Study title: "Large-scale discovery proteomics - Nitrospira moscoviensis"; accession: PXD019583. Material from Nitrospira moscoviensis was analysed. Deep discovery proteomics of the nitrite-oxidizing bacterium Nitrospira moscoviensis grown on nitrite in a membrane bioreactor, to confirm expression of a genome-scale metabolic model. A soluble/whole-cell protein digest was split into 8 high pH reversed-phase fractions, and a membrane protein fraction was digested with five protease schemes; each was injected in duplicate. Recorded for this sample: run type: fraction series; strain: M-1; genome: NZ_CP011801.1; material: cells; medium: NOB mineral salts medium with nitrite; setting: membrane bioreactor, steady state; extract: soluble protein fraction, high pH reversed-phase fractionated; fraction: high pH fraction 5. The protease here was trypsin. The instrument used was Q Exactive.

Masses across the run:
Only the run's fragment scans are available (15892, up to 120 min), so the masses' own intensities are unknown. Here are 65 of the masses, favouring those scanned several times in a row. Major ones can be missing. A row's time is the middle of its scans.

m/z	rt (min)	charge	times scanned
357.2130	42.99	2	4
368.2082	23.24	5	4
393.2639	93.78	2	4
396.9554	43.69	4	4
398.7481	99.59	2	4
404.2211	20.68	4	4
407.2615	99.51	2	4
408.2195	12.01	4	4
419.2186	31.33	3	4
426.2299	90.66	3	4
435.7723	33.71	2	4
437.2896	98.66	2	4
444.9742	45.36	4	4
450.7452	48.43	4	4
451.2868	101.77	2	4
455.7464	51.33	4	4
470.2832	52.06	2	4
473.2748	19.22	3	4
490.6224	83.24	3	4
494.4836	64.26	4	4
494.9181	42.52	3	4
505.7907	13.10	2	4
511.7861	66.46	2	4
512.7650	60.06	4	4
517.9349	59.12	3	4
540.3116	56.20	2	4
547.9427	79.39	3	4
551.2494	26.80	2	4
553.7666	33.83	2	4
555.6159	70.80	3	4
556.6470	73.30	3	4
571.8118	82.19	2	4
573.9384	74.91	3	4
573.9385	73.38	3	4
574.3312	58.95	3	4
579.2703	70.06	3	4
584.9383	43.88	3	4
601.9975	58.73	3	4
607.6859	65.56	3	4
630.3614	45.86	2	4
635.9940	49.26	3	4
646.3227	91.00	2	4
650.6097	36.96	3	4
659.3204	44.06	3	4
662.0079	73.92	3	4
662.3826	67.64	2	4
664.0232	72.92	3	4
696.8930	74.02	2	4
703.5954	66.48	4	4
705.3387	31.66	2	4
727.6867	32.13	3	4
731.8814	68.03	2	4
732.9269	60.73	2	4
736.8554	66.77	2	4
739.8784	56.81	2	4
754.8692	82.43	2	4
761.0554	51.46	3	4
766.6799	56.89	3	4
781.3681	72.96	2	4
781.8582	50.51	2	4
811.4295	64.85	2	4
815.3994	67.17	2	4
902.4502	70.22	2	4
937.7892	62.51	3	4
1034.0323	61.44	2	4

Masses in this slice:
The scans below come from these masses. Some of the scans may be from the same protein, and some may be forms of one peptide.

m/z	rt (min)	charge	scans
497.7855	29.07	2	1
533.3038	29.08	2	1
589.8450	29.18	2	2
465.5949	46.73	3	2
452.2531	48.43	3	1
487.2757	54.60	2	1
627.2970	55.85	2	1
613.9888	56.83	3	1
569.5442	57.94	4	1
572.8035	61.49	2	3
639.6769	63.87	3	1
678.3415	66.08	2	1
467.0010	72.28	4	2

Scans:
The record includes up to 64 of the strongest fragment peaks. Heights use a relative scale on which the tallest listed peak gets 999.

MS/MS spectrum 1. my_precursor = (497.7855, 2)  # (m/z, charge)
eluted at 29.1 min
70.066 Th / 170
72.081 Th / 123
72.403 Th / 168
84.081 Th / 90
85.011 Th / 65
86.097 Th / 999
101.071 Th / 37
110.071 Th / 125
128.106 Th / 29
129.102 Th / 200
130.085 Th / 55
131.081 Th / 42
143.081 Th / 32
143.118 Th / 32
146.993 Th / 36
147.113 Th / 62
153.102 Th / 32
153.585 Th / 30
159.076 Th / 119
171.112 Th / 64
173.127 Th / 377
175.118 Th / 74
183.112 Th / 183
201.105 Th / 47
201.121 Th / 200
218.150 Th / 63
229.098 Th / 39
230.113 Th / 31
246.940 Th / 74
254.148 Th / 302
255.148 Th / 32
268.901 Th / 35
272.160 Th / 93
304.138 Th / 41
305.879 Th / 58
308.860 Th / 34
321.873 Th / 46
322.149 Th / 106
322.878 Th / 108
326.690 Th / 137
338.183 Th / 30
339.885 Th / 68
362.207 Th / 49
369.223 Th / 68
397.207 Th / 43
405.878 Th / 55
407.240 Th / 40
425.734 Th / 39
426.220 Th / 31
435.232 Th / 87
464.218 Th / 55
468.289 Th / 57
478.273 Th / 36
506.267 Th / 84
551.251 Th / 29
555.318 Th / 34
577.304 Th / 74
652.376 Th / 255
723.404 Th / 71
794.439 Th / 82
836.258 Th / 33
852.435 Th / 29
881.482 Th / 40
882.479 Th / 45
Assignment: LSAAPSHIAK (prob. 0.99)
Peak identities: {"86.097": "L/I immonium", "173.127": "a2", "254.148": "b3-H2O", "652.376": "y6", "201.121": "b2", "129.102": "y1-H2O", "183.112": "b2-H2O", "70.066": "P immonium", "326.690": "y6++", "110.071": "H immonium", "159.076": "int(SA)", "322.149": "int(PSH)", "272.160": "b3", "84.081": "K-NH3 immonium", "435.232": "int(PSHI)", "506.267": "int(PSHIA)", "794.439": "y8", "723.404": "y7", "218.150": "y2", "147.113": "y1", "468.289": "y4", "130.085": "y1-NH3", "362.207": "y7++", "882.479": "y9 iso1", "131.081": "int(SA-CO)", "304.138": "int(PSH-H2O)", "881.482": "y9", "555.318": "y5", "143.081": "int(AA)", "230.113": "int(SAA)"}

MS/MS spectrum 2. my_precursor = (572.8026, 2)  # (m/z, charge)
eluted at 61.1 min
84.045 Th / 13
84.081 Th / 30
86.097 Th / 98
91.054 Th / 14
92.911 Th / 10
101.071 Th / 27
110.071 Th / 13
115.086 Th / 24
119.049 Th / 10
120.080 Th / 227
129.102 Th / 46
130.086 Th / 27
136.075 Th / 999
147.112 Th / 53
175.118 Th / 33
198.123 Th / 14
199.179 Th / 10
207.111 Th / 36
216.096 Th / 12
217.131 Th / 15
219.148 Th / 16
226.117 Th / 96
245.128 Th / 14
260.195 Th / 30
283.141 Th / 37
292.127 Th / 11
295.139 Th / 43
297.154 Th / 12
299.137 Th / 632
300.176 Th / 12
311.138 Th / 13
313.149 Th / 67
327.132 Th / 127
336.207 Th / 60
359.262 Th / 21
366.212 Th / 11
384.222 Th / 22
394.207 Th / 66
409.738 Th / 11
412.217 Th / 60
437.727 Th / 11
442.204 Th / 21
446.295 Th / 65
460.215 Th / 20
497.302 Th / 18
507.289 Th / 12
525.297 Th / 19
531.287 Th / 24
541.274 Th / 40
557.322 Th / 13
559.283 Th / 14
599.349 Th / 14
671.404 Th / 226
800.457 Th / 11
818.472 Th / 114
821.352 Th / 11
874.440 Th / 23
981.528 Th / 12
Assignment: YYFPQSVLK (prob. 0.99)
Peak identities: {"136.075": "Y immonium", "299.137": "a2", "120.080": "F immonium", "671.404": "y6", "327.132": "b2", "818.472": "y7", "86.097": "L/I immonium", "226.117": "int(PQ)", "313.149": "int(PQS)", "446.295": "y4", "412.217": "int(PQSV)", "336.207": "y6++", "147.112": "y1", "129.102": "y1-H2O", "295.139": "int(PQS-H2O)", "283.141": "int(YF-CO)", "84.081": "K-NH3 immonium", "260.195": "y2", "130.086": "y1-NH3", "101.071": "Q immonium", "359.262": "y3", "460.215": "int(FPQS)", "525.297": "int(PQSVL)", "217.131": "int(FP-CO)", "245.128": "int(FP)", "198.123": "int(PQ-CO)", "557.322": "y5-NH3", "84.045": "Q-NH3 immonium", "311.138": "int(YF)", "216.096": "int(QS)", "981.528": "y8", "409.738": "y7++", "800.457": "y7-H2O"}

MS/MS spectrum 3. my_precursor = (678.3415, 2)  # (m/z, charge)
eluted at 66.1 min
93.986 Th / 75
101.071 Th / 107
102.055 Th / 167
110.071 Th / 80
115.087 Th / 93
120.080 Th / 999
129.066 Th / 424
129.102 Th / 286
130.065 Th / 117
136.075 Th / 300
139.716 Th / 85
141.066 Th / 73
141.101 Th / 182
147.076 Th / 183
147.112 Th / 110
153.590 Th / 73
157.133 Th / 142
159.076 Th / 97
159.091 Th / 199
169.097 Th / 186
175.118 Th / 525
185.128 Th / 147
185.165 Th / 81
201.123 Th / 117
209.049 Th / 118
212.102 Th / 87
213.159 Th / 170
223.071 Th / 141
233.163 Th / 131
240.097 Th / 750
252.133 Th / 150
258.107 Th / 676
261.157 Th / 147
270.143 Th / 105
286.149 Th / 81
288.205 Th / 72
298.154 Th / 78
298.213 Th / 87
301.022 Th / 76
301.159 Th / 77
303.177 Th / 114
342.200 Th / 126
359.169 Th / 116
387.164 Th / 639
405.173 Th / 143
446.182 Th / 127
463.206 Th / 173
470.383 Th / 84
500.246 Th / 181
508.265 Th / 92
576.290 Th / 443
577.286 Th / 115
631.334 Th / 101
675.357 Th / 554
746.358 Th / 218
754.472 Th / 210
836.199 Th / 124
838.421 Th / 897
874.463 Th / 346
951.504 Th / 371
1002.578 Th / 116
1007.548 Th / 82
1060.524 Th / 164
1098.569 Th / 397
Assignment: EQFLYVIC[Carbamidomethyl]QR (prob. 0.99)
Peak identities: {"120.080": "F immonium", "838.421": "y6", "240.097": "b2-H2O", "258.107": "b2", "387.164": "b3-H2O", "675.357": "y5", "175.118": "y1", "576.290": "y4", "1098.569": "y8", "951.504": "y7", "136.075": "Y immonium", "500.246": "b4-H2O", "463.206": "y3", "213.159": "int(VI)", "102.055": "a1", "261.157": "int(FL)", "405.173": "b3", "233.163": "int(FL-CO)", "446.182": "y3-NH3", "303.177": "y2", "101.071": "Q immonium", "286.149": "y2-NH3", "185.165": "int(VI-CO)"}

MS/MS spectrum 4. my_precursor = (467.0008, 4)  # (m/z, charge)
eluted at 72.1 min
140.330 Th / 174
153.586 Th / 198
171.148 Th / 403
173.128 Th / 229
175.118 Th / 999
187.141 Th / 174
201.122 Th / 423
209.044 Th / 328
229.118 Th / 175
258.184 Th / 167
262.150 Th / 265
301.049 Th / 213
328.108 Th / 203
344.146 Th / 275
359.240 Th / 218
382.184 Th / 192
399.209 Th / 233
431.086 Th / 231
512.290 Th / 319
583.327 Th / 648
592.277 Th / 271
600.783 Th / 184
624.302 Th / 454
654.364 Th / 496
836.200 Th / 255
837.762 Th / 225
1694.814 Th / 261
Assignment: ENRIELLDDLAALHSR (prob. 0.90)
Peak identities: {"175.118": "y1", "583.327": "y5", "654.364": "y6", "624.302": "b5-H2O", "201.122": "int(LD-CO)", "512.290": "y4", "344.146": "int(LDD)", "262.150": "y2", "399.209": "y3", "382.184": "b3-H2O", "229.118": "int(LD)"}

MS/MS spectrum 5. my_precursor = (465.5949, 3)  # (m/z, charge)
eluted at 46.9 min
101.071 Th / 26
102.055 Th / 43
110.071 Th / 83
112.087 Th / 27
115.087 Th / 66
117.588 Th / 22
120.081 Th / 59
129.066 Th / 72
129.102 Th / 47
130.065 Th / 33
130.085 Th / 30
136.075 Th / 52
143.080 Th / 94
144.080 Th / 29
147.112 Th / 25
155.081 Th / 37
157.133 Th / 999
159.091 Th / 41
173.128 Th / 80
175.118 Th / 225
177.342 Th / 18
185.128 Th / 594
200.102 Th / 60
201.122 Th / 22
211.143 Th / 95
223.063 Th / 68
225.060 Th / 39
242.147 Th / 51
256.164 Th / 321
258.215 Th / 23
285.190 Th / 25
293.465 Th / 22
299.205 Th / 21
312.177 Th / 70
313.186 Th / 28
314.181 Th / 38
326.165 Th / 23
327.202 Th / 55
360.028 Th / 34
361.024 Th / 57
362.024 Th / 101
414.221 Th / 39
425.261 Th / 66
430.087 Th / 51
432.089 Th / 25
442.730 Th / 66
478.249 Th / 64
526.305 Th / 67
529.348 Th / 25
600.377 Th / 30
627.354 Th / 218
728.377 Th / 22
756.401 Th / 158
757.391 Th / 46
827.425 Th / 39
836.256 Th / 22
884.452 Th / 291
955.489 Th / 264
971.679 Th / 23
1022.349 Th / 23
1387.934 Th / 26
Assignment: ALAALAGAETTLHR (prob. 0.99)
Peak identities: {"157.133": "a2", "185.128": "b2", "256.164": "b3", "884.452": "y8", "955.489": "y9", "175.118": "y1", "627.354": "y5", "756.401": "y6", "143.080": "int(AA)", "110.071": "H immonium", "129.066": "int(AG)", "312.177": "y2", "526.305": "y4", "442.730": "y8++", "425.261": "y3", "115.087": "int(AA-CO)", "478.249": "y9++", "200.102": "int(AGA)", "327.202": "b4", "242.147": "int(LAG)", "102.055": "E immonium", "414.221": "y7++", "827.425": "y7", "314.181": "y5++", "313.186": "int(ALAG)", "112.087": "R-NH3 immonium", "101.071": "int(AG-CO)", "299.205": "a4"}

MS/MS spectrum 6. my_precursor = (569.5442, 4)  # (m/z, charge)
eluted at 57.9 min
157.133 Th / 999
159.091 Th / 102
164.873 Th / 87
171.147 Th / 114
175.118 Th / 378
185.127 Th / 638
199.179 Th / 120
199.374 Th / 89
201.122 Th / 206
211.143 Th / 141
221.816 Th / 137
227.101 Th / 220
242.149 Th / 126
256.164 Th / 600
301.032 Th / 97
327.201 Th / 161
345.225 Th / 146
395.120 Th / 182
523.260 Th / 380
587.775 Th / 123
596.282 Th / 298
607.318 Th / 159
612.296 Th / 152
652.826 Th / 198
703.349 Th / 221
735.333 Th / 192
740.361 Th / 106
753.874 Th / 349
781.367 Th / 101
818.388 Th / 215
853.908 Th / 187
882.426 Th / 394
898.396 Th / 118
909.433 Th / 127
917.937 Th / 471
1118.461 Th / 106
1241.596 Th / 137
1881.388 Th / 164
Assignment: ALAALAGAETTLHRYPDGGAYR isolated at M+1 (prob. 0.99)
Peak identities: {"157.133": "a2", "185.127": "b2", "256.164": "b3", "917.937": "y17++", "882.426": "y16++", "523.260": "y5", "175.118": "y1", "753.874": "y13++", "596.282": "y10++", "703.349": "y12++", "818.388": "y14++", "652.826": "y11++", "735.333": "y7", "853.908": "y15++", "327.201": "b4", "612.296": "y17+++", "909.433": "y17-NH3++", "242.149": "int(LAG)", "587.775": "y10-NH3++", "898.396": "y8"}

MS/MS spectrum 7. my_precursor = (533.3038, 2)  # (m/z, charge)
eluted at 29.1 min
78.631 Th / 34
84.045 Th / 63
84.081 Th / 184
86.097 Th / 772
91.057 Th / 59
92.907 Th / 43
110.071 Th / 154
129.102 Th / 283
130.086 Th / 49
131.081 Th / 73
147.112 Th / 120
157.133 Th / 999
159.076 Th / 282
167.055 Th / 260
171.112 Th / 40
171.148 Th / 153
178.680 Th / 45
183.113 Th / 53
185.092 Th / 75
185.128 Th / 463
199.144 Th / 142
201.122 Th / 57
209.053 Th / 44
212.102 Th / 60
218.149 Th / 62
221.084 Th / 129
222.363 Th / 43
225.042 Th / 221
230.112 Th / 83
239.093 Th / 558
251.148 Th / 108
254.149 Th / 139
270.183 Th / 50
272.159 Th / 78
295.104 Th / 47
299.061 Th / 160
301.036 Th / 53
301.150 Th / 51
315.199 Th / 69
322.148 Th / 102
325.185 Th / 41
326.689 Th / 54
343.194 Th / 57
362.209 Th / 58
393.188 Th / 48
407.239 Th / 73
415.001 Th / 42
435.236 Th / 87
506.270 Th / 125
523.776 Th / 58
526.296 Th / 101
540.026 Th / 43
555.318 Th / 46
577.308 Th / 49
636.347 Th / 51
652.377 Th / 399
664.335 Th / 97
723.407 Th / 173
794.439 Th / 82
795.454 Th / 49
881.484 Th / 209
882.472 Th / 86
Against scan 1, this peptide measures about 71.04 Da heavier. The peaks in common include scan 1's y2, y5, y6, y6++, y7, y7++, y8 and y9. Shifted by that mass: that scan's b2 to 272.159 (b3 here), b3 to 343.194 (b4 here).
Assignment: ALSAAPSHIAK (prob. 0.99)
Peak identities: {"157.133": "a2", "86.097": "L/I immonium", "185.128": "b2", "652.377": "y6", "129.102": "y1-H2O", "159.076": "int(SA)", "881.484": "y9", "84.081": "K-NH3 immonium", "723.407": "y7", "110.071": "H immonium", "254.149": "b3-H2O", "506.270": "int(PSHIA)", "147.112": "y1", "251.148": "int(HI)", "322.148": "int(PSH)", "230.112": "int(SAA)", "794.439": "y8", "272.159": "b3", "185.092": "int(PS)", "131.081": "int(SA-CO)", "315.199": "a4", "218.149": "y2", "212.102": "int(SAA-H2O)", "362.209": "y7++", "201.122": "y2-NH3", "343.194": "b4", "326.689": "y6++", "130.086": "y1-NH3", "393.188": "int(APSH)", "555.318": "y5", "325.185": "b4-H2O"}

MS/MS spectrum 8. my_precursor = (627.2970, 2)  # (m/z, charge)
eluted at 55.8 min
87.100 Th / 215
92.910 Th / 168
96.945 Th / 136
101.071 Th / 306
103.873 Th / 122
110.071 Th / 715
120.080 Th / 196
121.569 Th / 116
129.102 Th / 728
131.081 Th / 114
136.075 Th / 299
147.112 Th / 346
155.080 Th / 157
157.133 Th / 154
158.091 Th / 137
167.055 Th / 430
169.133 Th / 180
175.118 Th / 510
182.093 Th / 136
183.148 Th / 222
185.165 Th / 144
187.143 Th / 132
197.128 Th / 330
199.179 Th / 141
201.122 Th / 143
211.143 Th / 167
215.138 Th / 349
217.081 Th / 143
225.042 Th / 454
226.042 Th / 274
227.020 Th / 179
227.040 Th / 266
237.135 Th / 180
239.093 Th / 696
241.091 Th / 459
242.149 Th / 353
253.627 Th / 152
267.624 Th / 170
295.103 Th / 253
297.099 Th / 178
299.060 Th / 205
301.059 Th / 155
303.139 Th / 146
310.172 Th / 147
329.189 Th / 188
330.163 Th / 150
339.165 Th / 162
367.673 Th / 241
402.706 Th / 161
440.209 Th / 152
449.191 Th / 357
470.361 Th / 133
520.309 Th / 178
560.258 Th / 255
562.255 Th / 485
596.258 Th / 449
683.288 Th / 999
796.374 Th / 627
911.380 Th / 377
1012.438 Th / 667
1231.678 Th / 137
Assignment: GAITDLSFGGC[Carbamidomethyl]R (prob. 0.99)
Peak identities: {"683.288": "y6", "1012.438": "y9", "796.374": "y7", "175.118": "y1", "596.258": "y5", "449.191": "y4", "242.149": "b3", "101.071": "a2", "120.080": "F immonium", "440.209": "b5-H2O", "330.163": "int(ITD)", "158.091": "y1-NH3"}

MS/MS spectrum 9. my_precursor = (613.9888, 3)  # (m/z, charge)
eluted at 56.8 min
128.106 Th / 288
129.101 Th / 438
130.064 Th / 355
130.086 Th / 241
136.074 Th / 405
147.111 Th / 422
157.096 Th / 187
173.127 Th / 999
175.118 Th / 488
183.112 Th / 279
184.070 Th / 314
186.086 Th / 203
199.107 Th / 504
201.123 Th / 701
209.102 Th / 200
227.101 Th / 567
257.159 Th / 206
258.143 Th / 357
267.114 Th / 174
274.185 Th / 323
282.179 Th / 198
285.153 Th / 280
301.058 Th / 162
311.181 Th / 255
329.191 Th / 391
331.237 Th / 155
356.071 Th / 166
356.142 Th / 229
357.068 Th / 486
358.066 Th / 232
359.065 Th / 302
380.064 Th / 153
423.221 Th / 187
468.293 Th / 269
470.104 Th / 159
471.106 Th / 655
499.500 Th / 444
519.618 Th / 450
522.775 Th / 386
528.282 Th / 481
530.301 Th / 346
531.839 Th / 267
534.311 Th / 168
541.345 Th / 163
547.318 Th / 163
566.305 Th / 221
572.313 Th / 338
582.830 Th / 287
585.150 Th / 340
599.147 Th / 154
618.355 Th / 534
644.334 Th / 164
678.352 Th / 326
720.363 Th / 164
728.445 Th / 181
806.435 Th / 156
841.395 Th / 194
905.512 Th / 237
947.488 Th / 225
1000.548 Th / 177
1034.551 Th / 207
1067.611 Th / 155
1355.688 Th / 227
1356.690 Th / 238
Assignment: VTVGQPEENSAFLHALK (prob. 0.90)
Peak identities: {"173.127": "a2", "201.123": "b2", "129.101": "y1-H2O", "147.111": "y1", "258.143": "int(TVG)", "678.352": "y12++", "285.153": "int(VGQ)", "183.112": "b2-H2O", "468.293": "y4", "130.086": "y1-NH3", "1356.690": "y12 iso1", "356.142": "int(PEE)", "1355.688": "y12", "282.179": "b3-H2O", "728.445": "y6", "1000.548": "y9", "331.237": "y3"}

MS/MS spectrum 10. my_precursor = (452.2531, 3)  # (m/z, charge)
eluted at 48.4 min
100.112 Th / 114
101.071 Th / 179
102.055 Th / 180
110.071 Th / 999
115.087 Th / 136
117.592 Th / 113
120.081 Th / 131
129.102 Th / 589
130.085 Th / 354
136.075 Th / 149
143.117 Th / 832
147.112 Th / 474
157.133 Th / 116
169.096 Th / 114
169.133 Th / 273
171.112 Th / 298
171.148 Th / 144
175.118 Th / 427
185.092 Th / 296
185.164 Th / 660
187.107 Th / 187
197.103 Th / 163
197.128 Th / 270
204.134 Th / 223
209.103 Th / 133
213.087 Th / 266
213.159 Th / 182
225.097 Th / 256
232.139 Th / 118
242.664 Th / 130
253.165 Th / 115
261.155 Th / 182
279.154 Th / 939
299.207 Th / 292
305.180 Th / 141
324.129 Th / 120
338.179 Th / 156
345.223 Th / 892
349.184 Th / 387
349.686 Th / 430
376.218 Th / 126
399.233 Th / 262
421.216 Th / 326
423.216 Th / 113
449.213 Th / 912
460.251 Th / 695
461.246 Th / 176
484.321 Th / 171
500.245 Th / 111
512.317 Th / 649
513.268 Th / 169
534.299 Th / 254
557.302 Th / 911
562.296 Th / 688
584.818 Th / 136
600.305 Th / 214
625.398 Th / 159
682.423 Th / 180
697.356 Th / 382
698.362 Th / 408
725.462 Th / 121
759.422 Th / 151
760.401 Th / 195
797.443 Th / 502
Assignment: LRELLGDPDLGR isolated at M+1 (prob. 0.99)
Peak identities: {"279.154": "y5++", "557.302": "y5", "345.223": "y3", "460.251": "y4", "512.317": "b4", "797.443": "b7", "175.118": "y1", "399.233": "b3", "682.423": "b6", "102.055": "E immonium", "484.321": "a4", "625.398": "b5", "232.139": "y2", "253.165": "b2-NH3"}

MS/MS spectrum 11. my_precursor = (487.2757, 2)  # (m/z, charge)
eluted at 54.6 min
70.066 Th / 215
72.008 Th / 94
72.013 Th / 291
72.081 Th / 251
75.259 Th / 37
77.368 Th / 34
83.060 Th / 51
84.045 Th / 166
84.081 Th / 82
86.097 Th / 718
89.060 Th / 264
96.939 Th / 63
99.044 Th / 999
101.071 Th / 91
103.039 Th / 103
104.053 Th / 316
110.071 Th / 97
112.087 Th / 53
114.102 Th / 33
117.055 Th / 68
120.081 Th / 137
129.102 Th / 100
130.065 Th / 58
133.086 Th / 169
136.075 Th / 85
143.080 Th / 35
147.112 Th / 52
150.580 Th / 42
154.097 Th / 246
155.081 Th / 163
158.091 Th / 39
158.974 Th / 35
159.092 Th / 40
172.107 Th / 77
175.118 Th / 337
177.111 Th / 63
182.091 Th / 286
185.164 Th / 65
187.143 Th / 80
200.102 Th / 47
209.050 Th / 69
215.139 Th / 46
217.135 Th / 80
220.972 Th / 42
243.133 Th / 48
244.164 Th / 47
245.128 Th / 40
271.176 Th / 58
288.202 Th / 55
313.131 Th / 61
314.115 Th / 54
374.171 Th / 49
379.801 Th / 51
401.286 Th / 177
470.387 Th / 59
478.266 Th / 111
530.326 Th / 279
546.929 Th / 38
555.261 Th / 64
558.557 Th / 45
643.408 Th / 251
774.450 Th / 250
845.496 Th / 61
Assignment: QAMLELIR (prob. 0.99)
Peak identities: {"86.097": "L/I immonium", "175.118": "y1", "104.053": "M immonium", "182.091": "b2-H2O", "530.326": "y4", "643.408": "y5", "774.450": "y6", "401.286": "y3", "84.045": "E-H2O immonium", "478.266": "parent-H2O++", "101.071": "a1", "172.107": "a2", "555.261": "b5-H2O", "313.131": "b3-H2O", "845.496": "y7", "271.176": "y2-NH3", "288.202": "y2", "314.115": "b3-NH3", "112.087": "R-NH3 immonium", "374.171": "int(MLE)", "243.133": "int(LE)", "200.102": "b2", "215.139": "int(LE-CO)", "158.091": "y1-NH3"}

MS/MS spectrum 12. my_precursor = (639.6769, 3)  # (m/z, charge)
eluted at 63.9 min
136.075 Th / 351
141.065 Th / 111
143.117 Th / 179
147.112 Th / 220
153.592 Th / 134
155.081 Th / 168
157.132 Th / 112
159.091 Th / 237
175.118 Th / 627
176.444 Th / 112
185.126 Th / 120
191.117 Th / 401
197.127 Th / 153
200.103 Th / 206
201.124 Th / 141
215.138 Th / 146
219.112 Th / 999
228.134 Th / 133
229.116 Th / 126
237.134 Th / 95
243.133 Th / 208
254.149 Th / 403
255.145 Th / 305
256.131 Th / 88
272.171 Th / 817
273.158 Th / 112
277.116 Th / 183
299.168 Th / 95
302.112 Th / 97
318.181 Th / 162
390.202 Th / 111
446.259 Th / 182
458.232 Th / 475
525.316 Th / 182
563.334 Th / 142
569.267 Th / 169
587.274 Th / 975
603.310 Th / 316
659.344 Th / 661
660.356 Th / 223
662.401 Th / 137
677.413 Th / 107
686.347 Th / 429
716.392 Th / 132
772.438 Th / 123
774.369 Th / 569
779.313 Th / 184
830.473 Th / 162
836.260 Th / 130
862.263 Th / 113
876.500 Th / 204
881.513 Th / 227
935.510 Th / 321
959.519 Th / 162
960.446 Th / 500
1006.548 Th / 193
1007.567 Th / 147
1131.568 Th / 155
Assignment: GAALIHVVDLNGAVEGEPR (prob. 0.99)
Peak identities: {"587.274": "y5", "272.171": "y2", "175.118": "y1", "458.232": "y4", "686.347": "y6", "255.145": "y2-NH3", "200.103": "b3", "876.500": "b9", "569.267": "y5-H2O", "563.334": "b6", "662.401": "b7", "228.134": "int(GAV)"}

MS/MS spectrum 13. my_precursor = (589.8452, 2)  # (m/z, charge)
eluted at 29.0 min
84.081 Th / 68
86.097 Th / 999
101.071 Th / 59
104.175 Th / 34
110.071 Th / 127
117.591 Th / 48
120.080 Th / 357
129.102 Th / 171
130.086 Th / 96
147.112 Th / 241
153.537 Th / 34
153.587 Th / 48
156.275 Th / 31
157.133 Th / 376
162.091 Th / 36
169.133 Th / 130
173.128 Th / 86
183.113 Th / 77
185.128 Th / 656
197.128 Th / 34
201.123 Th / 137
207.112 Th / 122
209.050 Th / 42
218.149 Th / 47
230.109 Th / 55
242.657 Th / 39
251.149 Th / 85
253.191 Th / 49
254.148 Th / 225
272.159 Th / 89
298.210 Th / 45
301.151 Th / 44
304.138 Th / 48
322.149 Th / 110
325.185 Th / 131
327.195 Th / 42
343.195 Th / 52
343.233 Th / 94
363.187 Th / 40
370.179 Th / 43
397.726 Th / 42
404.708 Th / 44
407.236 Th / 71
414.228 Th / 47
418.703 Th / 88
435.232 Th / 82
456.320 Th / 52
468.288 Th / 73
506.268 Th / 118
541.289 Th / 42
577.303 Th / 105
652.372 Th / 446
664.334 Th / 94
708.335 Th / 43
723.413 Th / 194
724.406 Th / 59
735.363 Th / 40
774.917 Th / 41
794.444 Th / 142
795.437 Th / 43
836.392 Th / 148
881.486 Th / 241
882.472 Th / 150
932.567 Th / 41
Compared with scan 7, this peptide measures about 113.08 Da heavier. Recurring here: scan 7's y1, y2, y6, y7, y8 and y9. Moved by the same mass: scan 7's b2 to 298.210 (b3 here).
Assignment: LALSAAPSHIAK (prob. 0.99)
Peak identities: {"86.097": "L/I immonium", "185.128": "b2", "652.372": "y6", "157.133": "a2", "881.486": "y9", "147.112": "y1", "254.148": "int(ALS-H2O)", "723.413": "y7", "129.102": "y1-H2O", "794.444": "y8", "201.123": "y2-NH3", "110.071": "H immonium", "506.268": "int(PSHIA)", "322.149": "int(PSH)", "130.086": "y1-NH3", "272.159": "int(ALS)", "251.149": "int(HI)", "435.232": "int(PSHI)", "468.288": "y4", "84.081": "K-NH3 immonium", "343.195": "int(ALSA)", "304.138": "int(PSH-H2O)", "218.149": "y2", "298.210": "b3", "397.726": "y8++"}

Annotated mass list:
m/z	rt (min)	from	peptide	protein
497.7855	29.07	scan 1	LSAAPSHIAK	Lipoprotein (A0A0K2GBS1)
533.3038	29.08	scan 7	ALSAAPSHIAK	Lipoprotein (A0A0K2GBS1)
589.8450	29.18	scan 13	LALSAAPSHIAK	Lipoprotein (A0A0K2GBS1)
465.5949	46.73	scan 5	ALAALAGAETTLHR	hisC
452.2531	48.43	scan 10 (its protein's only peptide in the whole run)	LRELLGDPDLGR isolated at M+1	Uncharacterized protein (A0A0K2GDP4) (rests on one peptide)
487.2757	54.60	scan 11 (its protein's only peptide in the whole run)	QAMLELIR	Putative Esterase, beta-lactamase family (A0A0K2G814) (rests on one peptide)
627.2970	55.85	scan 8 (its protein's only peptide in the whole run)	GAITDLSFGGC[Carbamidomethyl]R	PilZ domain-containing protein (A0A0K2GI58) (rests on one peptide)
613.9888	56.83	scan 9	VTVGQPEENSAFLHALK	hisC
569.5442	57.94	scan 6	ALAALAGAETTLHRYPDGGAYR isolated at M+1	hisC
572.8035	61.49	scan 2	YYFPQSVLK	nuoI
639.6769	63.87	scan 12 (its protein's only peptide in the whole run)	GAALIHVVDLNGAVEGEPR	hisA (rests on one peptide)
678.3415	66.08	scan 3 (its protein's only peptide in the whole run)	EQFLYVIC[Carbamidomethyl]QR	6-phosphogluconolactonase (A0A0K2GJN2) (rests on one peptide)
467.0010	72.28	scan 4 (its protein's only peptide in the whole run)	ENRIELLDDLAALHSR	Putative Regulatory protein, MerR family (A0A0K2G6L3) (rests on one peptide)

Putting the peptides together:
- Scans 1, 7 and 13: 3 peptides of Lipoprotein (NITMOv2_1899, A0A0K2GBS1). These scans cover residues 47-58 of its 199 residues.
- Scans 5, 6 and 9: 3 peptides of Histidinol-phosphate aminotransferase (hisC, A0A0K2G736). These scans cover residues 49-70 and 338-354 of its 358 residues.